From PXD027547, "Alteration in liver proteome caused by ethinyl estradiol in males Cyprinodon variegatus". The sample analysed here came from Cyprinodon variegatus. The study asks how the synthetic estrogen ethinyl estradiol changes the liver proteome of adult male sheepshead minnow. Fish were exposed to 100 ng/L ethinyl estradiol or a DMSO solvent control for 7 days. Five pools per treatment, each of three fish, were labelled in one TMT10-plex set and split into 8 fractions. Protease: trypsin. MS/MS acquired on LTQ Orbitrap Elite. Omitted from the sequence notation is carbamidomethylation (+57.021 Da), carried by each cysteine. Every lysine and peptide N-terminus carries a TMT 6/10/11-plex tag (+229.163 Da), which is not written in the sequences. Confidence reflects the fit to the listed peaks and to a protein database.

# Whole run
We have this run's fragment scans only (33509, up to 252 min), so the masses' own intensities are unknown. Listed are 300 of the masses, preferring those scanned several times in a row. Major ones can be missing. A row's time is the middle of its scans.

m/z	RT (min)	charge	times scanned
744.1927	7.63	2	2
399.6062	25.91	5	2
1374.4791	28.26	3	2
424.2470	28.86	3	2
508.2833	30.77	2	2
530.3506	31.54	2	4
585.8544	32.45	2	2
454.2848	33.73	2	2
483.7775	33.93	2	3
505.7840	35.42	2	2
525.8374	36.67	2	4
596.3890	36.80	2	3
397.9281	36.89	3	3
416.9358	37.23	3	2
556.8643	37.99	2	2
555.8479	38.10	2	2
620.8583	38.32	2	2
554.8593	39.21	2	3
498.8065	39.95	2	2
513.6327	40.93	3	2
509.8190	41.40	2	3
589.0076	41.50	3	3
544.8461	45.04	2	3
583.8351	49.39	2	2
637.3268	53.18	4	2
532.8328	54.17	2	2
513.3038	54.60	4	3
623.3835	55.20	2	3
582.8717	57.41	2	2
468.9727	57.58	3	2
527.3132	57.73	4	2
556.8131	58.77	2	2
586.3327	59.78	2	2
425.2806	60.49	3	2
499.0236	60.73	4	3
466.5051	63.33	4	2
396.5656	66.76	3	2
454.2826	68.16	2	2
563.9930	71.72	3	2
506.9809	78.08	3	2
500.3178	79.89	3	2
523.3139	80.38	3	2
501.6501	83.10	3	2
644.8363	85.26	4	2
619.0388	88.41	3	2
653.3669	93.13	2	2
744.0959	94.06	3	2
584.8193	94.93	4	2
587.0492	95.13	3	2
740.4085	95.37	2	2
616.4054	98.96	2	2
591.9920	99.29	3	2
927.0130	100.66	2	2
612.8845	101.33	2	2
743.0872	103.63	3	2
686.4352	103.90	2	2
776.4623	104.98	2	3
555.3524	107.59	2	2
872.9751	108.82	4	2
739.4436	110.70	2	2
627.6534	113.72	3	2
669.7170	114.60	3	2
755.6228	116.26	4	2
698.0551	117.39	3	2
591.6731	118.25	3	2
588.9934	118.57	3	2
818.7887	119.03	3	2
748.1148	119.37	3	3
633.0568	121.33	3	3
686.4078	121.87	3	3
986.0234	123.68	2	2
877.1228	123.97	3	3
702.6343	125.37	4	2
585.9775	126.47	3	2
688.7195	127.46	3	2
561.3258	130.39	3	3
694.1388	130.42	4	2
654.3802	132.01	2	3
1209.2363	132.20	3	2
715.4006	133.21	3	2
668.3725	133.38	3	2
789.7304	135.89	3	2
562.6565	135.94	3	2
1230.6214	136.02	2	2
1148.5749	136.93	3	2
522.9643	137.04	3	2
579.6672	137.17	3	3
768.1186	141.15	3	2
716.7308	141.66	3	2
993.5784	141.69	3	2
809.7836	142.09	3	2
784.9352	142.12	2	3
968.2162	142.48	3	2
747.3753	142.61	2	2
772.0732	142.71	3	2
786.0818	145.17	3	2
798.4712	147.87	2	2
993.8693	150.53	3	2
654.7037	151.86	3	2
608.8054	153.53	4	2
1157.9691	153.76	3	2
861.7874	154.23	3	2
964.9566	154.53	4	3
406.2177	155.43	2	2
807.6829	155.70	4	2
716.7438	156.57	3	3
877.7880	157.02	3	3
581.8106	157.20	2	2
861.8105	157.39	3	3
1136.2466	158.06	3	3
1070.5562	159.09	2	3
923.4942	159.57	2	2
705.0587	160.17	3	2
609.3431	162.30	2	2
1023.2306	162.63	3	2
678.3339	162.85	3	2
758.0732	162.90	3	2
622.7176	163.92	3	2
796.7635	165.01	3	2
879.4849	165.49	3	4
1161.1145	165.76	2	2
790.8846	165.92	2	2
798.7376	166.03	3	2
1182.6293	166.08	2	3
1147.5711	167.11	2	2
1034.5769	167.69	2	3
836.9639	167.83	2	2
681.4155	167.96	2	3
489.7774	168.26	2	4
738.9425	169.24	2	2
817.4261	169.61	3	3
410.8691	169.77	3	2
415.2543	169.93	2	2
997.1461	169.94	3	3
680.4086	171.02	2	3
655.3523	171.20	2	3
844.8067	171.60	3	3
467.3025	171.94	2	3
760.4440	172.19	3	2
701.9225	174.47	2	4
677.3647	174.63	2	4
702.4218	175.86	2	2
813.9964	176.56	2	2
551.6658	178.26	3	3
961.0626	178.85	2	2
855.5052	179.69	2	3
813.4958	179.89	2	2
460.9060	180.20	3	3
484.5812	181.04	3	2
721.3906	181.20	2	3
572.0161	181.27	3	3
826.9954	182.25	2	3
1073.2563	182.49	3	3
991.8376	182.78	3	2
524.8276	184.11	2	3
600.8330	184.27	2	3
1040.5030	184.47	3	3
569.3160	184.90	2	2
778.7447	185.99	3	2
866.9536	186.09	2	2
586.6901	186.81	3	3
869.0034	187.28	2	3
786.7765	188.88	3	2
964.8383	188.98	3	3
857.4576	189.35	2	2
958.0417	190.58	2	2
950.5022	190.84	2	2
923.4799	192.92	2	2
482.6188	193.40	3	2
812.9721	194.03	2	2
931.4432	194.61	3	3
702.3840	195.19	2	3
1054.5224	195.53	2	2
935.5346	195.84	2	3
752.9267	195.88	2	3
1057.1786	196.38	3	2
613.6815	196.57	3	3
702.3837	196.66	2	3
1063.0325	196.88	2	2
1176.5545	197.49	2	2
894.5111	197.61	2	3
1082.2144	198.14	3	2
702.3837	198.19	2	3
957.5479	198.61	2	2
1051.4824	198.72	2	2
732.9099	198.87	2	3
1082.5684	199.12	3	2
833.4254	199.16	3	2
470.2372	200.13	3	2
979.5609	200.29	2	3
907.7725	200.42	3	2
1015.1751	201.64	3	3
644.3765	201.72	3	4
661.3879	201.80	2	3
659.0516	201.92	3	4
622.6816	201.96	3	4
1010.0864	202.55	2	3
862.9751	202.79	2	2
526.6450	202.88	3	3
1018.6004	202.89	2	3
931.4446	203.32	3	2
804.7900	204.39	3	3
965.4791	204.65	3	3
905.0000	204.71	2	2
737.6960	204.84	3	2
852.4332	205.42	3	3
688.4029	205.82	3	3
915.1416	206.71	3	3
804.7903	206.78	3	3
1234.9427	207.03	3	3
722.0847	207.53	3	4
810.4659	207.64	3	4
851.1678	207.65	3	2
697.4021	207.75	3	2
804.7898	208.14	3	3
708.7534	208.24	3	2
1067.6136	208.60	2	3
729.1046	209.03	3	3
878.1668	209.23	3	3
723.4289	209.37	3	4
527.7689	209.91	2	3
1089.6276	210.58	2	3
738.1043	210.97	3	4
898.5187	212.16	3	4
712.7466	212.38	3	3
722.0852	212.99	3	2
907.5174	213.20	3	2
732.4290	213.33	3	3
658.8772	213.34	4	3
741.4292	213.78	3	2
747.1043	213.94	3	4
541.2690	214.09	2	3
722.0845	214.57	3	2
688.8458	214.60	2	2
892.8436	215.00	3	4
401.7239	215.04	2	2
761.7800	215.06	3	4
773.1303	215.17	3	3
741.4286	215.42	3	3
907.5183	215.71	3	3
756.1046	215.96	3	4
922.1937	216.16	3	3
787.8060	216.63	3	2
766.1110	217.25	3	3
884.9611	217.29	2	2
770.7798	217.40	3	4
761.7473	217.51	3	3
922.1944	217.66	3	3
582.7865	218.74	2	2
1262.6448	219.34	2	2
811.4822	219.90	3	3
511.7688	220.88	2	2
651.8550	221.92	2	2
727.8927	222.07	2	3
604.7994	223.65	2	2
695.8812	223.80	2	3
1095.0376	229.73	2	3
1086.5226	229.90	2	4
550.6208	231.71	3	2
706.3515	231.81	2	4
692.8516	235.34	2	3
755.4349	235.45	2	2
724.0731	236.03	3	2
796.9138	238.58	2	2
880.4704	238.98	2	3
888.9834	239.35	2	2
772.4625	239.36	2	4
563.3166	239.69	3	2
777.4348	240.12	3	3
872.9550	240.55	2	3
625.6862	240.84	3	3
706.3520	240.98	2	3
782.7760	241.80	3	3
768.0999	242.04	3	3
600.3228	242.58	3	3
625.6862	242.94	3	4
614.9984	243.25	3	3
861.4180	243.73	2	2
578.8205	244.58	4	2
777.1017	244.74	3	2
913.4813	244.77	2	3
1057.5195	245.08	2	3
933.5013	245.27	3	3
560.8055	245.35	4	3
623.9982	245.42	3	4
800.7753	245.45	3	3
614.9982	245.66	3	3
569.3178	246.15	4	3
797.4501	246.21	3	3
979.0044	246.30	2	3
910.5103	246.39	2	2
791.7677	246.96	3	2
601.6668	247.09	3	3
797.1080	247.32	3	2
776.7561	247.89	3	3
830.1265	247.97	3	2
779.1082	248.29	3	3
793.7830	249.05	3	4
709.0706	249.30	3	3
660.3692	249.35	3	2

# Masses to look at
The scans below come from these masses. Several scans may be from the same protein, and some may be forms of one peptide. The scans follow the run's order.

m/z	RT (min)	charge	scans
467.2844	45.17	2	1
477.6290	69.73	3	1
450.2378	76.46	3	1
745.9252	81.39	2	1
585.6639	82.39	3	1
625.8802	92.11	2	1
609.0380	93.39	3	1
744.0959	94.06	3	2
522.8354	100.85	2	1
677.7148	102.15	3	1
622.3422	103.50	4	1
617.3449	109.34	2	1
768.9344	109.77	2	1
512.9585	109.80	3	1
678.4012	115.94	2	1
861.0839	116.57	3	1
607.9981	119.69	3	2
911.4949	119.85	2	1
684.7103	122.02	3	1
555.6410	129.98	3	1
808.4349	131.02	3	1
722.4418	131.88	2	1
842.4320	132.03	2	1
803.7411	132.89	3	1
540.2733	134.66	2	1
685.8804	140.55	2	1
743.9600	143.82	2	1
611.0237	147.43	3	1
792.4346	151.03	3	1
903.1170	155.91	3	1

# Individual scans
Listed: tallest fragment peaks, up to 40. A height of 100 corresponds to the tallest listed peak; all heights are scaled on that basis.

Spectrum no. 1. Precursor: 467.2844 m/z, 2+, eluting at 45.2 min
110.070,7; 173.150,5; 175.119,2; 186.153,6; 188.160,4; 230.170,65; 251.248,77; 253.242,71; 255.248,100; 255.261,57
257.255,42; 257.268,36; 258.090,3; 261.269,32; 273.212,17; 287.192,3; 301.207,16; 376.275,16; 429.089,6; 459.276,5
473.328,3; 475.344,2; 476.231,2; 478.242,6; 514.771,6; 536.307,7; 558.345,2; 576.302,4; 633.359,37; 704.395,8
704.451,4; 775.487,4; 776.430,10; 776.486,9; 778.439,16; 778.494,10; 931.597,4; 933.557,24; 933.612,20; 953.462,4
Proposed peptide: no reliable match

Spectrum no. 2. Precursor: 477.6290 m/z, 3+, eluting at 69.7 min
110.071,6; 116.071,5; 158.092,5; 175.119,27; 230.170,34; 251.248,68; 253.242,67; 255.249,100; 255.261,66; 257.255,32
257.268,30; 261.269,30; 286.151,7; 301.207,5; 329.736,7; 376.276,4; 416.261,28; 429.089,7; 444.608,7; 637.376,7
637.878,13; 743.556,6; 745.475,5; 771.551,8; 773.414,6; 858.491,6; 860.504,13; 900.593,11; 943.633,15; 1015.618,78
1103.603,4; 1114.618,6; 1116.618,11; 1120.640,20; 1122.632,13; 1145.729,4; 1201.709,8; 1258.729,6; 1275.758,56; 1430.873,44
Proposed peptide: AKLEDLQR (confidence 99%)
From: Lamin B1 (A0A3Q2D1P1)
Explained peaks:
mz,ion
1015.618,b5
1430.873,precursor
230.170,intact tag
416.261,y3
175.119,y1
900.593,b4
771.551,b3
286.151,y2-NH3
329.736,b2^2
773.414,y6
743.556,a3
158.092,y1-NH3
301.207,b1

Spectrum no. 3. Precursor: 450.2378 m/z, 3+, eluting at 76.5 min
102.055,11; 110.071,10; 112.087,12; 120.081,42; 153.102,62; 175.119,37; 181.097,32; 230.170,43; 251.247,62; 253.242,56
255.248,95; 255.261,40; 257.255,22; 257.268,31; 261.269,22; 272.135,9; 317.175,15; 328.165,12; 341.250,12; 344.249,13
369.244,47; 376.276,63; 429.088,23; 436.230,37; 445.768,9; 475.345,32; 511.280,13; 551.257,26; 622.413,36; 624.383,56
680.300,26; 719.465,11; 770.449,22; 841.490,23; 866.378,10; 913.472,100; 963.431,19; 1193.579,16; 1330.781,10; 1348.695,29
Proposed peptide: RPWEDFNR (confidence 99%)
From: Transmembrane anterior posterior transformation 1a (A0A3Q2E5I3)
Explained peaks:
mz,ion
913.472,b5
230.170,intact tag
120.081,immonium F
436.230,y3
175.119,y1
1348.695,precursor
551.257,y4
680.300,y5
963.431,y7
112.087,immonium R-NH3
102.055,immonium E
866.378,y6
272.135,y2-NH3

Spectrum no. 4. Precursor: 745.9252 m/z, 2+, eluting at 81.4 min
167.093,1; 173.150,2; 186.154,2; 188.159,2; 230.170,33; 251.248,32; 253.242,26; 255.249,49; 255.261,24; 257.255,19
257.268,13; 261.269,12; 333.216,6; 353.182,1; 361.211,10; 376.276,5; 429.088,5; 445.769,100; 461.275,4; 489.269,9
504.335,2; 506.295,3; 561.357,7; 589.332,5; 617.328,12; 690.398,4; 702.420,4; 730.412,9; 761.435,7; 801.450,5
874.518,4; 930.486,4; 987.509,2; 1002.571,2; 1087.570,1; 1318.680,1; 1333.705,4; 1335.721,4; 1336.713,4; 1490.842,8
Proposed peptide: MQQLAEGQK (confidence 99%)
From: Flotillin (FLOT2, A0A3Q2CZG6)
Explained peaks:
mz,ion
230.170,intact tag
617.328,b3
361.211,b1
730.412,b4
489.269,b2
1490.842,precursor
561.357,y3
761.435,y5
333.216,a1
376.276,y1
589.332,a3
801.450,b5
874.518,y6
930.486,b6
690.398,y4
461.275,a2
702.420,a4
1002.571,y7
987.509,b7
504.335,y2

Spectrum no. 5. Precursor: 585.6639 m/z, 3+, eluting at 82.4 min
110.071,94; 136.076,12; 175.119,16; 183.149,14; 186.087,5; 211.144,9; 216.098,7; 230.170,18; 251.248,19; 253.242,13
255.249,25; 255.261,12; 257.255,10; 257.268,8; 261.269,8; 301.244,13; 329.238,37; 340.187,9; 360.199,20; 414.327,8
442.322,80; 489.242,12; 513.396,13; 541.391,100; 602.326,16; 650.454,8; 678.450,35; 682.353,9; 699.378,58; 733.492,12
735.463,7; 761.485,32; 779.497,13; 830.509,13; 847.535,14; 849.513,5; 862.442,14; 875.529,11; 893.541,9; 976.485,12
Proposed peptide: VIVHTNYPLEGQR (confidence 99%)
From: Amylo-alpha-1, 6-glucosidase, 4-alpha-glucanotransferase a (A0A3Q2DR60)
Explained peaks:
mz,ion
541.391,b3
110.071,immonium H
442.322,b2
699.378,y6
329.238,b1
678.450,b4
761.485,b5-H2O
360.199,y3
230.170,intact tag
602.326,y5
175.119,y1
862.442,y7
183.149,internal PL-CO
779.497,b5
513.396,a3
301.244,a1
976.485,y8
489.242,y4
136.076,immonium Y
875.529,b6-H2O
682.353,y6-NH3
893.541,b6
211.144,internal PL
340.187,internal PLE
414.327,a2
650.454,a4
216.098,internal TN
186.087,internal GQ

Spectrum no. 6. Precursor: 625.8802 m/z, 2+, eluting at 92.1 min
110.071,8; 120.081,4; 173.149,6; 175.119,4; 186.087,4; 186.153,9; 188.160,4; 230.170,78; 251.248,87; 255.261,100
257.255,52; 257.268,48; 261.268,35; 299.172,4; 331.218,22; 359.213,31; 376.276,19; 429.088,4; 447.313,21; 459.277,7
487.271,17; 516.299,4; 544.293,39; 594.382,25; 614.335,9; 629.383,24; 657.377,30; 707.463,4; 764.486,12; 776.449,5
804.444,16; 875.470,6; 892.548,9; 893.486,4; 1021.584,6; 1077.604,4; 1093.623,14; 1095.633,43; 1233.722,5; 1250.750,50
Proposed peptide: EQGIFAK (confidence 99%)
From: Fatty acid synthase (A0A3Q2DYF7)
Explained peaks:
mz,ion
230.170,intact tag
1250.750,precursor
544.293,b3
359.213,b1
657.377,b4
594.382,y3
629.383,a4
331.218,a1
447.313,y2
376.276,y1
487.271,b2
804.444,b5
764.486,y5
892.548,y6
459.277,a2
776.449,a5
516.299,a3
120.081,immonium F
707.463,y4
299.172,internal QGI

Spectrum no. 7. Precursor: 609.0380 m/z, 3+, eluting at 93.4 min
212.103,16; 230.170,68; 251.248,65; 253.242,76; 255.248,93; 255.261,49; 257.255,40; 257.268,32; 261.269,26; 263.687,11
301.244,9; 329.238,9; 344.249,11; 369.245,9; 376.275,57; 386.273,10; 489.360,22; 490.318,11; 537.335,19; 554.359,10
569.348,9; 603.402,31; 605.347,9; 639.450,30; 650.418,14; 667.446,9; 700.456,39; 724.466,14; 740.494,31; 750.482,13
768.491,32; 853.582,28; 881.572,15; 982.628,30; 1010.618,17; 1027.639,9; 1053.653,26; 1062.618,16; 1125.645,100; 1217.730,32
Proposed peptide: RPAITLEDPNIK (confidence 99%)
From: NADH-cytochrome b5 reductase (A0A3Q2D5K5)
Explained peaks:
mz,ion
1125.645,b8
230.170,intact tag
376.275,y1
700.456,y4
768.491,b5
740.494,a5
603.402,y3
639.450,a4
982.628,a7
853.582,a6
489.360,y2
537.335,b3-NH3
1010.618,b7
881.572,b6
650.418,b4-NH3
750.482,b5-H2O
386.273,b1
554.359,b3
667.446,b4

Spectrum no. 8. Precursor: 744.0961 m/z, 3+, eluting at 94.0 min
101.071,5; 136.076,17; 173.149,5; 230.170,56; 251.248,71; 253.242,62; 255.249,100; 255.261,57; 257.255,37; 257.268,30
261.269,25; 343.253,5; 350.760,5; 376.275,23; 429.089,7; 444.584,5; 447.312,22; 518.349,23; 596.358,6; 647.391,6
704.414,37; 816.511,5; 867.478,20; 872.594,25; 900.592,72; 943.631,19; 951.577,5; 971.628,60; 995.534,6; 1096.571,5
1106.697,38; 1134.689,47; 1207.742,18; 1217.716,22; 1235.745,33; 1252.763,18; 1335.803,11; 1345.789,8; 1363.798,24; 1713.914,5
Proposed peptide: LKAEAYTQYGEAAK (confidence 99%)
From: Flotillin (FLOT2, A0A3Q2CZG6)
Explained peaks:
mz,ion
900.592,b4
971.628,b5
230.170,intact tag
1134.689,b6
1106.697,a6
704.414,y5
1235.745,b7
872.594,a4
1363.798,b8
376.275,y1
518.349,y3
447.312,y2
867.478,y6
943.631,a5
1207.742,a7
136.076,immonium Y
1335.803,a8
1345.789,b8-H2O
647.391,y4
995.534,y7
343.253,b1
350.760,b2^2
101.071,immonium Q

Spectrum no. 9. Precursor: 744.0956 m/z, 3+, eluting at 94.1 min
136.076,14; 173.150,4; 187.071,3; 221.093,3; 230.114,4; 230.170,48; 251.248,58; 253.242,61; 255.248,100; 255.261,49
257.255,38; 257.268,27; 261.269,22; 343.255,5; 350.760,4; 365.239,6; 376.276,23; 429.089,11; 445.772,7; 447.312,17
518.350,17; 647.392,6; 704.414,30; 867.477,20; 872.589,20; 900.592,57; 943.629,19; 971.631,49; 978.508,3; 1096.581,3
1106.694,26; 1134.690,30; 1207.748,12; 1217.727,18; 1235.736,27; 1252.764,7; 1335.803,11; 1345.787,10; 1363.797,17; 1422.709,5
Same precursor as scan 8 and at about the same time. Shared peaks include scan 8's b7, b8, y1, y2, y3, y4, y5 and y6.
Proposed peptide: LKAEAYTQYGEAAK (confidence 99%)
From: Flotillin (FLOT2, A0A3Q2CZG6)
Explained peaks:
mz,ion
900.592,b4
971.631,b5
230.170,intact tag
1134.690,b6
704.414,y5
1235.736,b7
1106.694,a6
376.276,y1
867.477,y6
943.629,a5
1217.727,b7-H2O
1363.797,b8
518.350,y3
447.312,y2
136.076,immonium Y
1207.748,a7
1335.803,a8
1345.787,b8-H2O
647.392,y4
343.255,b1
350.760,b2^2
1096.581,y8
978.508,y7-NH3

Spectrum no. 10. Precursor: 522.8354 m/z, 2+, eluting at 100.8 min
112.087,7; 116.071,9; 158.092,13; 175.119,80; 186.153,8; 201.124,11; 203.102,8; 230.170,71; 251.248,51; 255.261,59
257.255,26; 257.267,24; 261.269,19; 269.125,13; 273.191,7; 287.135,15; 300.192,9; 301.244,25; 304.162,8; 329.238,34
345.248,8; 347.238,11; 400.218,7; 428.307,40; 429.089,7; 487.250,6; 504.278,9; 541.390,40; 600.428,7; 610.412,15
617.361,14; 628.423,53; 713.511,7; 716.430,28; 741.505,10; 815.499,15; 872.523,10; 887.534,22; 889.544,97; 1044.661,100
Proposed peptide: VVLSLER (confidence 99%)
From: Fatty acid synthase (A0A3Q2DYF7)
Explained peaks:
mz,ion
1044.661,precursor
175.119,y1
230.170,intact tag
628.423,b4
428.307,b2
541.390,b3
329.238,b1
716.430,y6
301.244,a1
287.135,y2-NH3
610.412,b4-H2O
617.361,y5
158.092,y1-NH3
741.505,b5
504.278,y4
300.192,internal VLS
304.162,y2
400.218,y3-NH3
600.428,a4
713.511,a5
112.087,immonium R-NH3
487.250,y4-NH3

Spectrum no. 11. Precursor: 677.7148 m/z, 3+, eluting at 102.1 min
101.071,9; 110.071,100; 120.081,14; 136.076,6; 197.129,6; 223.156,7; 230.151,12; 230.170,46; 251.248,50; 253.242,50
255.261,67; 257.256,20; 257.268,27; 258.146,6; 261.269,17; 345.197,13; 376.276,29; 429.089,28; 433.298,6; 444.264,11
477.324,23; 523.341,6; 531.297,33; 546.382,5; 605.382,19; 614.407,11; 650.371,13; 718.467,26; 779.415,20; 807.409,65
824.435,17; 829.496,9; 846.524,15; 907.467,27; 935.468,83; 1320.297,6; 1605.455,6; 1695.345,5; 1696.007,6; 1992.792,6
Proposed peptide: DVSFEQHIQLQTK (confidence 99%)
From: Fatty acid synthase (A0A3Q2DYF7)
Explained peaks:
mz,ion
110.071,immonium H
935.468,b6
807.409,b5
230.170,intact tag
531.297,b3
376.276,y1
907.467,a6
718.467,y4
477.324,y2
779.415,a5
605.382,y3
846.524,y5
120.081,immonium F
345.197,b1
444.264,b2
101.071,immonium Q
829.496,y5-NH3

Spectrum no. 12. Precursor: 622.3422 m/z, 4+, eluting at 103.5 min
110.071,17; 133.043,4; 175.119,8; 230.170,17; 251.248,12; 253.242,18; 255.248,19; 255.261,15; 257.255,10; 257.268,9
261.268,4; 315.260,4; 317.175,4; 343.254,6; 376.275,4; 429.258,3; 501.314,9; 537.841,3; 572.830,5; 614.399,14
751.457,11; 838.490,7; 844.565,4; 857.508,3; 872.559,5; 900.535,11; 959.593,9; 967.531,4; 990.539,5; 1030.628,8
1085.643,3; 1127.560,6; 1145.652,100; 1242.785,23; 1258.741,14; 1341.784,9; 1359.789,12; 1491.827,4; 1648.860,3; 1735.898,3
Proposed peptide: DKGLSADITCESHLNVLR (confidence 99%)
From: Amylo-alpha-1, 6-glucosidase, 4-alpha-glucanotransferase a (A0A3Q2DR60)
Explained peaks:
mz,ion
1145.652,b7
110.071,immonium H
230.170,intact tag
614.399,y5
1258.741,b8
1359.789,b9
751.457,y6
1341.784,b9-H2O
959.593,b5
501.314,y4
175.119,y1
1030.628,b6
838.490,y7
1127.560,y9
872.559,b4
967.531,y8
844.565,a4
133.043,immonium C(cam)
1648.860,b11
1735.898,b12

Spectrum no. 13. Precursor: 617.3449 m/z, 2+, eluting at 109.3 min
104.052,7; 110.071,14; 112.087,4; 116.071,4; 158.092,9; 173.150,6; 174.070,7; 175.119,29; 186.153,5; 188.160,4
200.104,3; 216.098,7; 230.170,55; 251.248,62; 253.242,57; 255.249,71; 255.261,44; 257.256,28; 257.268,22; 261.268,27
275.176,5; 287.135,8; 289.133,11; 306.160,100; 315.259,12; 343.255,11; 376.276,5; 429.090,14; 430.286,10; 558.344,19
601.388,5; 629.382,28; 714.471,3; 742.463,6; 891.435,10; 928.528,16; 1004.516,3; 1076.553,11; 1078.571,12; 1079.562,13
Proposed peptide: LSQALADMR (confidence 99%)
From: Lamin B1 (A0A3Q2D1P1)
Explained peaks:
mz,ion
306.160,y2
230.170,intact tag
175.119,y1
629.382,b4
558.344,b3
928.528,b7
315.259,a1
343.255,b1
289.133,y2-NH3
430.286,b2
891.435,y8
158.092,y1-NH3
287.135,internal SQA
104.052,immonium M
742.463,b5
601.388,a4
112.087,immonium R-NH3
714.471,a5

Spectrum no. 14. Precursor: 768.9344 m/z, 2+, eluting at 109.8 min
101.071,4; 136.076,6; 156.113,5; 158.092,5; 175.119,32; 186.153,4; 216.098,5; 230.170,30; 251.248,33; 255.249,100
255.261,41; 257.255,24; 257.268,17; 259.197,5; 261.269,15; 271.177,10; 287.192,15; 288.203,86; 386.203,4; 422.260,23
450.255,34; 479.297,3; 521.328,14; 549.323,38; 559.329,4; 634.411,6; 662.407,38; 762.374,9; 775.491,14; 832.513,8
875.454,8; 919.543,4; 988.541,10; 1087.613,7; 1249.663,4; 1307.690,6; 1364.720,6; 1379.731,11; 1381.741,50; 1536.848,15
Proposed peptide: GYVLLGSQSDIR (confidence 99%)
From: Fatty acid synthase (A0A3Q2DYF7)
Explained peaks:
mz,ion
288.203,y2
549.323,b3
662.407,b4
450.255,b2
175.119,y1
230.170,intact tag
422.260,a2
287.192,b1
775.491,b5
521.328,a3
271.177,y2-NH3
988.541,y9
762.374,y7
875.454,y8
832.513,b6
1087.613,y10
136.076,immonium Y
634.411,a4
158.092,y1-NH3
259.197,a1
216.098,internal SQ
919.543,b7
1249.663,b10
386.203,y3-NH3
101.071,immonium Q

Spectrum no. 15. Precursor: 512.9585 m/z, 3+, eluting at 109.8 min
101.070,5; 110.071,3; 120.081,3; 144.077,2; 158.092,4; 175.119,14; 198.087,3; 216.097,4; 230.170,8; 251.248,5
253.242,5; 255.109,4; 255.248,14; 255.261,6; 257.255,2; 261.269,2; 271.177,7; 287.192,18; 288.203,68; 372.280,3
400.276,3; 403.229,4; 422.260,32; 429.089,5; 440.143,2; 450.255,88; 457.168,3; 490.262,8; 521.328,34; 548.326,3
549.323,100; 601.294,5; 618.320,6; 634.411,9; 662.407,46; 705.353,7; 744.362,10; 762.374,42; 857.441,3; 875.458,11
The same neutral mass as scan 14, in a different charge state and at about the same time. Recurring here: scan 14's b1, b2, b3, b4, y1, y2, y7 and y8.
Proposed peptide: GYVLLGSQSDIR (confidence 99%)
From: Fatty acid synthase (A0A3Q2DYF7)
Explained peaks:
mz,ion
549.323,b3
450.255,b2
288.203,y2
662.407,b4
762.374,y7
521.328,a3
422.260,a2
287.192,b1
175.119,y1
875.458,y8
744.362,y7-H2O
634.411,a4
490.262,y4
230.170,intact tag
705.353,y6
271.177,y2-NH3
618.320,y5
101.070,immonium Q
601.294,y5-NH3
403.229,y3
216.097,internal SQ
158.092,y1-NH3
857.441,y8-H2O
198.087,internal SQ-H2O

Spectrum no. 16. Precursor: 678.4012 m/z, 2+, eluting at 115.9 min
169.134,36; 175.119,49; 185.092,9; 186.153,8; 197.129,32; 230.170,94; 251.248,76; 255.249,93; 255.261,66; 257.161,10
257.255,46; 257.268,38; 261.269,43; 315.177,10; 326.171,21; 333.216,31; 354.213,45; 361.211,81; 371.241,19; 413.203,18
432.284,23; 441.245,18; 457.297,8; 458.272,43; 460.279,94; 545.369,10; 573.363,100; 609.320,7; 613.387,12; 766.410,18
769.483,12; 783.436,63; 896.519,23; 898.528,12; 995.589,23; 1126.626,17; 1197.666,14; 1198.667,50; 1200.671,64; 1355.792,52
Proposed peptide: MVIPVESPVR (confidence 99%)
From: Cytochrome c oxidase subunit 2 (COX2, A0A0N9LUI6)
Explained peaks:
mz,ion
573.363,b3
230.170,intact tag
460.279,b2
361.211,b1
783.436,y7
1355.792,precursor
175.119,y1
354.213,y3-NH3
458.272,y4
169.134,internal PV-CO
197.129,internal PV
333.216,a1
896.519,y8
995.589,y9
432.284,a2
326.171,internal PVE
371.241,y3
766.410,y7-NH3
413.203,internal PVES
441.245,y4-NH3
898.528,b6
769.483,b5
257.161,y2-NH3
545.369,a3
185.092,internal SP
609.320,internal PVESPV

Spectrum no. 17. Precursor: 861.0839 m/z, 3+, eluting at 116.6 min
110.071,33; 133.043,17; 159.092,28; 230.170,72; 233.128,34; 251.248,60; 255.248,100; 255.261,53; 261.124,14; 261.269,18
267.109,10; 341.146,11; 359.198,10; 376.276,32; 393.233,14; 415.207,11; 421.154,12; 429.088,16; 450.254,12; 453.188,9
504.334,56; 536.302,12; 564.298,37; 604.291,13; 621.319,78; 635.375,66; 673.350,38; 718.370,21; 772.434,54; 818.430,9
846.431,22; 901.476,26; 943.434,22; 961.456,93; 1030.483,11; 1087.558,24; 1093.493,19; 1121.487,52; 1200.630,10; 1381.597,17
Proposed peptide: YGNGPQDCPYLWEHMQK (confidence 99%)
From: Amylo-alpha-1, 6-glucosidase, 4-alpha-glucanotransferase a (A0A3Q2DR60)
Explained peaks:
mz,ion
961.456,b7
621.319,b4
230.170,intact tag
635.375,y3
504.334,y2
772.434,y4
1121.487,b8
673.350,y8-H2O^2
564.298,b3
233.128,internal PY-CO
110.071,immonium H
376.276,y1
159.092,immonium W
901.476,y5
1087.558,y6
846.431,b6
718.370,b5
1093.493,a8
133.043,immonium C(cam)
1381.597,b10
261.124,internal PY
393.233,b1
604.291,b4-NH3
536.302,a3
450.254,b2
421.154,internal CPY
341.146,internal PQD
267.109,internal EH
1200.630,y7
453.188,internal WEH
818.430,a6

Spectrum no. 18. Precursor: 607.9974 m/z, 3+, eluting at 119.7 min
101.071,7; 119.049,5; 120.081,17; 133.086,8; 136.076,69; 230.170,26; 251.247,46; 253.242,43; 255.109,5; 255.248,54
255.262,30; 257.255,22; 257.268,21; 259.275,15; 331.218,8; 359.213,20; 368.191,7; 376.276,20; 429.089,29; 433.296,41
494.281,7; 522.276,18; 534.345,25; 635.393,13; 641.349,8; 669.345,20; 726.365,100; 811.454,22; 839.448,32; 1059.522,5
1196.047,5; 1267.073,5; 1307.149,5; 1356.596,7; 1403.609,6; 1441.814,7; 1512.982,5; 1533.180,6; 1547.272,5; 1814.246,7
Proposed peptide: EYFGLYGQTTGK (confidence 99%)
From: small monomeric GTPase (A0A3Q2EJB3)
Explained peaks:
mz,ion
726.365,b4
136.076,immonium Y
433.296,y2
839.448,b5
230.170,intact tag
534.345,y3
811.454,a5
669.345,b3
359.213,b1
376.276,y1
522.276,b2
120.081,immonium F
635.393,y4
641.349,a3
331.218,a1
494.281,a2
101.071,immonium Q

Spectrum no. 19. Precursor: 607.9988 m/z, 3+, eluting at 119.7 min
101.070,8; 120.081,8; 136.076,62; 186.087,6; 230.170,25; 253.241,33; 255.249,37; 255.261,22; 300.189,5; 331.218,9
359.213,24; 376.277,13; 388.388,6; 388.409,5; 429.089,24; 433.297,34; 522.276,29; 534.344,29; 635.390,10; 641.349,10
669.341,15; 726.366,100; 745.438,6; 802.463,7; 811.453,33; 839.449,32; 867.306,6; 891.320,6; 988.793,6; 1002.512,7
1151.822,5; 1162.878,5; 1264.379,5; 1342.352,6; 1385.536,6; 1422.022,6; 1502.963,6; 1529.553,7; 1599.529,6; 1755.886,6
Same precursor as scan 18 and at about the same time. The peaks in common include scan 18's b2, b3, b4, b5, y1, y2, y3 and y4.
Proposed peptide: EYFGLYGQTTGK (confidence 99%)
From: small monomeric GTPase (A0A3Q2EJB3)
Explained peaks:
mz,ion
726.366,b4
136.076,immonium Y
433.297,y2
811.453,a5
839.449,b5
522.276,b2
534.344,y3
230.170,intact tag
359.213,b1
669.341,b3
376.277,y1
635.390,y4
641.349,a3
331.218,a1
120.081,immonium F
101.070,immonium Q
802.463,y6-H2O
1002.512,b6
186.087,internal GQ
745.438,y5-H2O

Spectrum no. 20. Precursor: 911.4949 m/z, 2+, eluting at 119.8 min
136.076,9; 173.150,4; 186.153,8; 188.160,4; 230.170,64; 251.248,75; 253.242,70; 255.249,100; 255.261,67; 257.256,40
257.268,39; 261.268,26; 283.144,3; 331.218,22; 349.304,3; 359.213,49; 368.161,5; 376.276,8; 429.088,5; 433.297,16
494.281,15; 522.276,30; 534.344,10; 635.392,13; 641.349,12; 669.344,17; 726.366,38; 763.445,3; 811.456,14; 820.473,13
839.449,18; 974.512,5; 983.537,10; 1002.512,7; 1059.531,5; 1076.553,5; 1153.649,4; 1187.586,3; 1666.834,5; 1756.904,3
The same neutral mass as scan 19, at another charge and at about the same time. The peaks in common include that scan's b3, b4, b5, b6, y1, y2, y3 and y4.
Proposed peptide: EYFGLYGQTTGK (confidence 99%)
From: small monomeric GTPase (A0A3Q2EJB3)
Explained peaks:
mz,ion
230.170,intact tag
359.213,b1
726.366,b4
522.276,b2
331.218,a1
839.449,b5
669.344,b3
433.297,y2
494.281,a2
811.456,a5
635.392,y4
820.473,y6
641.349,a3
534.344,y3
983.537,y7
136.076,immonium Y
376.276,y1
1002.512,b6
1059.531,b7
974.512,a6
368.161,internal YFG
1153.649,y9
1187.586,b8
763.445,y5

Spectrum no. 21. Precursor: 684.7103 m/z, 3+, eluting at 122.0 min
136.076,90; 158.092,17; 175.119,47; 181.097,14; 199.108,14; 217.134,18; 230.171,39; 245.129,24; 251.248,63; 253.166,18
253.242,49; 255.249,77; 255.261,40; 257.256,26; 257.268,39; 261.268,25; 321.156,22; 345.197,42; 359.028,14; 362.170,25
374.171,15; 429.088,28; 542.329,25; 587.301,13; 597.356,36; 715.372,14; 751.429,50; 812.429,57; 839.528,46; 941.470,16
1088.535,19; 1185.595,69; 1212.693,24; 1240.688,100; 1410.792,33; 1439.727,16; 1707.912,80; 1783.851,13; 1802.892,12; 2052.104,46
Proposed peptide: DIRPGVPFEPTYIYR (confidence 99%)
From: Ubiquitin carboxyl-terminal hydrolase (A0A3Q2DKT5)
Explained peaks:
mz,ion
1240.688,b9
136.076,immonium Y
1707.912,y14
1185.595,y9
812.429,y6
751.429,b5-NH3
175.119,y1
2052.104,precursor
345.197,b1
230.171,intact tag
597.356,b3-NH3
362.170,internal PTY
1212.693,a9
245.129,internal PF
321.156,y2-NH3
1088.535,y8
217.134,internal PF-CO
158.092,y1-NH3
941.470,y7
374.171,internal PFE
199.108,internal PT
181.097,internal PT-H2O
715.372,y5

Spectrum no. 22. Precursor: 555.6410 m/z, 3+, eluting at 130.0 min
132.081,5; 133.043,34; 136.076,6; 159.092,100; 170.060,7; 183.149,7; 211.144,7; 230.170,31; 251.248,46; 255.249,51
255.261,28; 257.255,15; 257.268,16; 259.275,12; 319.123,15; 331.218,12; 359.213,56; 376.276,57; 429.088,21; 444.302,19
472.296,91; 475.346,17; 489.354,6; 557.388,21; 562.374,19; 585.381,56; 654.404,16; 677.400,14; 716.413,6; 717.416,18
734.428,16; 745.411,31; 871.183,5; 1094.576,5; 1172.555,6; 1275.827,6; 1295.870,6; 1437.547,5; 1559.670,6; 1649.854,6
Proposed peptide: ELICWGDSVK (confidence 99%)
From: Amylo-alpha-1, 6-glucosidase, 4-alpha-glucanotransferase a (A0A3Q2DR60)
Explained peaks:
mz,ion
159.092,immonium W
472.296,b2
376.276,y1
585.381,b3
359.213,b1
133.043,immonium C(cam)
230.170,intact tag
745.411,b4
557.388,a3
562.374,y3
444.302,a2
717.416,a4
475.346,y2
734.428,y5
677.400,y4
331.218,a1
1172.555,b8-H2O
716.413,y5-H2O

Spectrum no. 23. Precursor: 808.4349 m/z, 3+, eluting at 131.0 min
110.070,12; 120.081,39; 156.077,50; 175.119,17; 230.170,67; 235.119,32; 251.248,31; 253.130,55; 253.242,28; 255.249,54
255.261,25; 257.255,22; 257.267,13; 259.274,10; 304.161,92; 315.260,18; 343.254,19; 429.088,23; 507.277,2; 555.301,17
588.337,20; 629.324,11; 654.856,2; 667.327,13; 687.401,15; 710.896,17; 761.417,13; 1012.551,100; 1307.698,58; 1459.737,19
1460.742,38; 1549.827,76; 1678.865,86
Proposed peptide: RQQQQNPPTLEEFVFVPH (confidence 85%)
From: Fatty acid synthase (A0A3Q2DYF7)
Explained peaks:
mz,ion
1012.551,b6
1678.865,b12
1549.827,b11
230.170,intact tag
1307.698,b9
253.130,y2
156.077,y1
120.081,immonium F
235.119,y2-H2O
710.896,b10^2
555.301,b7^2
667.327,internal PPTLEE
110.070,immonium H

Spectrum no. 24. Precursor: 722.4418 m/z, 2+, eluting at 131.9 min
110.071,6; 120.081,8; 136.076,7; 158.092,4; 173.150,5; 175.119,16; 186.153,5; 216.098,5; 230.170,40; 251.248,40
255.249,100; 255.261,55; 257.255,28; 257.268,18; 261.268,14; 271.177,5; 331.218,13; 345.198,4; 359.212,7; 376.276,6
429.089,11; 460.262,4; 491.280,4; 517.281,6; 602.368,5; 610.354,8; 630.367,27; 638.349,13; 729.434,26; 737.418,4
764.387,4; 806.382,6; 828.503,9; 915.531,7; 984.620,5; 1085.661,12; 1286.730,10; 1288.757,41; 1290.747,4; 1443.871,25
Proposed peptide: ETGLVVSQLLR (confidence 99%)
From: Fatty acid synthase (A0A3Q2DYF7)
Explained peaks:
mz,ion
230.170,intact tag
630.367,b4
729.434,b5
1443.871,precursor
175.119,y1
331.218,a1
1085.661,y10
828.503,b6
359.212,b1
915.531,b7
517.281,b3
271.177,y2-NH3
602.368,a4
984.620,y9
460.262,b2
158.092,y1-NH3

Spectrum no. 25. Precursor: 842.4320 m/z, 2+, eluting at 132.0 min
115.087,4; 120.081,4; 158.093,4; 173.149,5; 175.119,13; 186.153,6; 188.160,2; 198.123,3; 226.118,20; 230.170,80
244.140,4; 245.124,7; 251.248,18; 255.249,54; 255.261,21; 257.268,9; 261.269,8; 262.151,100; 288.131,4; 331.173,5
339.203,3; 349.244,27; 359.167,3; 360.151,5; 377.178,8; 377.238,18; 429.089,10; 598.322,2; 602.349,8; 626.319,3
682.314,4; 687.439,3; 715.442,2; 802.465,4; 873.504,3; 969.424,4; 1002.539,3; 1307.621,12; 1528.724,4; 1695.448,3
Proposed peptide: FPQLSAESFAN(deam)SR (confidence 99%)
From: Fatty acid synthase (A0A3Q2DYF7)
Explained peaks:
mz,ion
262.151,y2
230.170,intact tag
349.244,a1
226.118,internal PQ
377.238,b1
175.119,y1
1307.621,y12
377.178,y3
602.349,b3
245.124,y2-NH3
360.151,y3-NH3
682.314,y6
969.424,y9
802.465,b5
244.140,y2-H2O
158.093,y1-NH3
120.081,immonium F
339.203,internal PQL
198.123,internal PQ-CO
1002.539,b7
873.504,b6
359.167,y3-H2O

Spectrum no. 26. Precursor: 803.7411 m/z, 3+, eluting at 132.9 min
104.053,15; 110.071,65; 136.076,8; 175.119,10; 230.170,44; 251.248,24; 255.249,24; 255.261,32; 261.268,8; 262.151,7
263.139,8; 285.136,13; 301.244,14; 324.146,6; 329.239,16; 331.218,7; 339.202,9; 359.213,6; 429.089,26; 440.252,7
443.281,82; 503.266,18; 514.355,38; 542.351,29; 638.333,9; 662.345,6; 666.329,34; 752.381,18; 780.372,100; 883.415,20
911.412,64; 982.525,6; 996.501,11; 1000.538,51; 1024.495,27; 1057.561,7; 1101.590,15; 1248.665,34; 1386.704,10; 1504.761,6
Proposed peptide: ESGYNMIHFTPLQTLGESR (confidence 99%)
From: Amylo-alpha-1, 6-glucosidase, 4-alpha-glucanotransferase a (A0A3Q2DR60)
Explained peaks:
mz,ion
780.372,b5
110.071,immonium H
911.412,b6
1000.538,y9
230.170,intact tag
1248.665,y11
666.329,b4
1024.495,b7
883.415,a6
503.266,b3
752.381,a5
104.053,immonium M
1101.590,y10
285.136,internal HF
996.501,a7
175.119,y1
638.333,a4
339.202,internal PLQ
136.076,immonium Y
262.151,y2
331.218,a1
440.252,internal TPLQ
359.213,b1
982.525,y9-H2O
662.345,y6

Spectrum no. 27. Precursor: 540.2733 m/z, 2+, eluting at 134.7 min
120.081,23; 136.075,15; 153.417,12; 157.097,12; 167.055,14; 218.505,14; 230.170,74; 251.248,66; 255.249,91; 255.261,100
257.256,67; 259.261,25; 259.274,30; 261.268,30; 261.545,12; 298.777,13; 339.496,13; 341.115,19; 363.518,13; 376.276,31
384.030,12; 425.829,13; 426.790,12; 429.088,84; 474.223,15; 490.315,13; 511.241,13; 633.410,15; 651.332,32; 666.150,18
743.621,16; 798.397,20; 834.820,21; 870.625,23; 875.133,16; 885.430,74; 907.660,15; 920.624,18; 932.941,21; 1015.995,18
Proposed peptide: no reliable match

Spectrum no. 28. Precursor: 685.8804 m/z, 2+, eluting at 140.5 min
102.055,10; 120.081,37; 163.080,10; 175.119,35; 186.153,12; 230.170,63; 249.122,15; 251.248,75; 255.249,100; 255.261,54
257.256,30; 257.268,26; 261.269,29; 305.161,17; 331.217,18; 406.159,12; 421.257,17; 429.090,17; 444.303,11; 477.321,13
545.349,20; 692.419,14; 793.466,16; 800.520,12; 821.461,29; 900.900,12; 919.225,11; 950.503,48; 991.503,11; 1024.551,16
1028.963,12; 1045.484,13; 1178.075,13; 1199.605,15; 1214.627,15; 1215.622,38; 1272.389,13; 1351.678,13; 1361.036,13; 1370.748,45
Proposed peptide: TLTFEEVFR (confidence 99%)
From: Guanine deaminase (A0A3Q2FQQ5)
Explained peaks:
mz,ion
230.170,intact tag
950.503,b6
1370.748,precursor
120.081,immonium F
175.119,y1
821.461,b5
545.349,b3
331.217,b1
421.257,y3
305.161,y2-NH3
793.466,a5
692.419,b4
406.159,internal FEE
444.303,b2
102.055,immonium E

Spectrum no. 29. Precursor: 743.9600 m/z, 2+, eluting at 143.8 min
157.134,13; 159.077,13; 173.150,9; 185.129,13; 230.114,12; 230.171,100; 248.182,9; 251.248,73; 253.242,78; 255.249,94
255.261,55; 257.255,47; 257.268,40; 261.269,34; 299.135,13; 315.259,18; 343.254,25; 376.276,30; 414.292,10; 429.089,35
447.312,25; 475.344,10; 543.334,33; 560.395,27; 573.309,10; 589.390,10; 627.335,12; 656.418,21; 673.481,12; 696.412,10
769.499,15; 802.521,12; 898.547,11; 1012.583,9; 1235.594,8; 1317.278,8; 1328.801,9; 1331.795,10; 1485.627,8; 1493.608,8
Proposed peptide: LAEIIENVK (confidence 90%)
From: Ubiquitin carboxyl-terminal hydrolase (A0A3Q2DKT5)
Explained peaks:
mz,ion
230.171,intact tag
543.334,b3
376.276,y1
343.254,b1
656.418,b4
315.259,a1
769.499,b5
898.547,b6
414.292,b2
475.344,y2
589.390,y3
1012.583,b7

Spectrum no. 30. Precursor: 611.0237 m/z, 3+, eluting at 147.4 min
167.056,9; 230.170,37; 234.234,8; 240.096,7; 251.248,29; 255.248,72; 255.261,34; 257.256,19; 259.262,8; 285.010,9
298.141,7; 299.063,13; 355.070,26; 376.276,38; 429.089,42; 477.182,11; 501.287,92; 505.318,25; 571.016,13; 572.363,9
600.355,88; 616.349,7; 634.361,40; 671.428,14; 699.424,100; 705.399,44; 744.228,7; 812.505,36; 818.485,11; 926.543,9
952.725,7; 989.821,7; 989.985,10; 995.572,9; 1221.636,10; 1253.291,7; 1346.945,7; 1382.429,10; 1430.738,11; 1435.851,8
Proposed peptide: GVDVVLNSLAEEK (confidence 99%)
From: Fatty acid synthase (A0A3Q2DYF7)
Explained peaks:
mz,ion
699.424,b5
501.287,b3
600.355,b4
705.399,y4
634.361,y3
376.276,y1
230.170,intact tag
812.505,b6
505.318,y2
671.428,a5
818.485,y5
572.363,a4
926.543,b7
995.572,b8-H2O
616.349,y3-H2O

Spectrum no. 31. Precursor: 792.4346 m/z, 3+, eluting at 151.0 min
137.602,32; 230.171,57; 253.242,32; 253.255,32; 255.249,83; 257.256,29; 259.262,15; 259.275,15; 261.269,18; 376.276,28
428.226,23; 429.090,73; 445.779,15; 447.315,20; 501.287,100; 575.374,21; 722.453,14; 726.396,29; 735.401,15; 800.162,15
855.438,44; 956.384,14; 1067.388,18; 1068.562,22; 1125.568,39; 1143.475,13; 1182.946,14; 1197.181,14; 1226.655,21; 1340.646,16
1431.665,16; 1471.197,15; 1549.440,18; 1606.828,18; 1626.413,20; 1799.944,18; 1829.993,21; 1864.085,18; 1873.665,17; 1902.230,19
Proposed peptide: VGDPQEVNGIVGVFCQAK (confidence 99%)
From: Fatty acid synthase (A0A3Q2DYF7)
Explained peaks:
mz,ion
501.287,b3
230.171,intact tag
855.438,b6
1125.568,b9
726.396,b5
376.276,y1
1068.562,b8
575.374,y3
447.315,y2
735.401,y4

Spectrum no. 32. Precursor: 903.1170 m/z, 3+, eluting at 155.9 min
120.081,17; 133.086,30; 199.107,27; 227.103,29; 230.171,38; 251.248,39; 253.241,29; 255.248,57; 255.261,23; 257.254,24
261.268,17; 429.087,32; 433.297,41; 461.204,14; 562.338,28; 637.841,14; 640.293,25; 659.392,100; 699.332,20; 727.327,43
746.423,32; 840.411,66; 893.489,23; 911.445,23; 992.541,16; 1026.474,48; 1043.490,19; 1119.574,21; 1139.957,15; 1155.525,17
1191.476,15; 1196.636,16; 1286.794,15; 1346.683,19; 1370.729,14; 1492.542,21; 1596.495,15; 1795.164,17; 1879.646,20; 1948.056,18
Proposed peptide: SCYSLADQLSFSPEFSPEGK (confidence 99%)
From: Amylo-alpha-1, 6-glucosidase, 4-alpha-glucanotransferase a (A0A3Q2DR60)
Explained peaks:
mz,ion
659.392,y4
840.411,b5
1026.474,b7
727.327,b4
433.297,y2
230.171,intact tag
746.423,y5
227.103,internal PE
562.338,y3
199.107,internal PE-CO
640.293,b3
893.489,y6
911.445,b6
1119.574,y8
699.332,a4
120.081,immonium F
461.204,internal FSPE

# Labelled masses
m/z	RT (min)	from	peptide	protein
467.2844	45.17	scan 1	unknown	-
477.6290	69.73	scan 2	AKLEDLQR	Lamin B1 (A0A3Q2D1P1)
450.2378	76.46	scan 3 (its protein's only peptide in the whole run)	RPWEDFNR	Transmembrane anterior posterior transformation 1a (A0A3Q2E5I3) (rests on one peptide)
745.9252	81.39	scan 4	MQQLAEGQK	FLOT2
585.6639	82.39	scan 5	VIVHTNYPLEGQR	Amylo-alpha-1, 6-glucosidase, 4-alpha-glucanotransferase a (A0A3Q2DR60)
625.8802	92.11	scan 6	EQGIFAK	Fatty acid synthase (A0A3Q2DYF7)
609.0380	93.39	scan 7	RPAITLEDPNIK	NADH-cytochrome b5 reductase (A0A3Q2D5K5)
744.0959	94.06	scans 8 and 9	LKAEAYTQYGEAAK	FLOT2
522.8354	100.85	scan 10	VVLSLER	Fatty acid synthase (A0A3Q2DYF7)
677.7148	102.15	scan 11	DVSFEQHIQLQTK	Fatty acid synthase (A0A3Q2DYF7)
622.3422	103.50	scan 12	DKGLSADITCESHLNVLR	Amylo-alpha-1, 6-glucosidase, 4-alpha-glucanotransferase a (A0A3Q2DR60)
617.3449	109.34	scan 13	LSQALADMR	Lamin B1 (A0A3Q2D1P1)
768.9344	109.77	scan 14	GYVLLGSQSDIR	Fatty acid synthase (A0A3Q2DYF7)
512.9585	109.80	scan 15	GYVLLGSQSDIR	Fatty acid synthase (A0A3Q2DYF7)
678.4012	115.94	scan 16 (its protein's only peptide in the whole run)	MVIPVESPVR	COX2 (rests on one peptide)
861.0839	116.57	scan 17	YGNGPQDCPYLWEHMQK	Amylo-alpha-1, 6-glucosidase, 4-alpha-glucanotransferase a (A0A3Q2DR60)
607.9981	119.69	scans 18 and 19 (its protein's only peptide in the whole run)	EYFGLYGQTTGK	small monomeric GTPase (A0A3Q2EJB3) (rests on one peptide)
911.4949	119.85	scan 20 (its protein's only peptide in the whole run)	EYFGLYGQTTGK	small monomeric GTPase (A0A3Q2EJB3) (rests on one peptide)
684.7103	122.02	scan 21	DIRPGVPFEPTYIYR	Ubiquitin carboxyl-terminal hydrolase (A0A3Q2DKT5)
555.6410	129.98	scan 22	ELICWGDSVK	Amylo-alpha-1, 6-glucosidase, 4-alpha-glucanotransferase a (A0A3Q2DR60)
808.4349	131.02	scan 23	RQQQQNPPTLEEFVFVPH	Fatty acid synthase (A0A3Q2DYF7)
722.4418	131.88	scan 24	ETGLVVSQLLR	Fatty acid synthase (A0A3Q2DYF7)
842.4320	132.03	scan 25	FPQLSAESFAN(deam)SR	Fatty acid synthase (A0A3Q2DYF7)
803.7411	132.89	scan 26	ESGYNMIHFTPLQTLGESR	Amylo-alpha-1, 6-glucosidase, 4-alpha-glucanotransferase a (A0A3Q2DR60)
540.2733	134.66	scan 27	unknown	-
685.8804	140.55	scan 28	TLTFEEVFR	Guanine deaminase (A0A3Q2FQQ5)
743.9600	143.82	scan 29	LAEIIENVK	Ubiquitin carboxyl-terminal hydrolase (A0A3Q2DKT5)
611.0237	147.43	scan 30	GVDVVLNSLAEEK	Fatty acid synthase (A0A3Q2DYF7)
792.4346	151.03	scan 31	VGDPQEVNGIVGVFCQAK	Fatty acid synthase (A0A3Q2DYF7)
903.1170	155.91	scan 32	SCYSLADQLSFSPEFSPEGK	Amylo-alpha-1, 6-glucosidase, 4-alpha-glucanotransferase a (A0A3Q2DR60)

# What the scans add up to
- Scans 2 and 13: 2 peptides of Lamin B1 (A0A3Q2D1P1). These scans cover residues 239-247 and 267-274 of its 578 residues.
- Scans 4, 8 and 9: 2 peptides of Flotillin (FLOT2, A0A3Q2CZG6). These scans cover residues 297-305 and 343-356 of its 432 residues.
- Scans 5, 12, 17, 22, 26 and 32: 6 peptides of Amylo-alpha-1, 6-glucosidase, 4-alpha-glucanotransferase a (A0A3Q2DR60). These scans cover residues 49-61, 154-192, 270-287, 481-490 and 493-509 of its 593 residues.
- Scans 6, 10, 11, 14, 15, 23, 24, 25, 30 and 31: 9 peptides of Fatty acid synthase (A0A3Q2DYF7). These scans cover residues 299-316, 344-350, 474-485, 534-544, 672-678, 1087-1104, 1573-1598 and 1601-1613 of its 2085 residues.
- Scans 21 and 29: 2 peptides of Ubiquitin carboxyl-terminal hydrolase (A0A3Q2DKT5). These scans cover residues 474-482 and 571-585 of its 877 residues.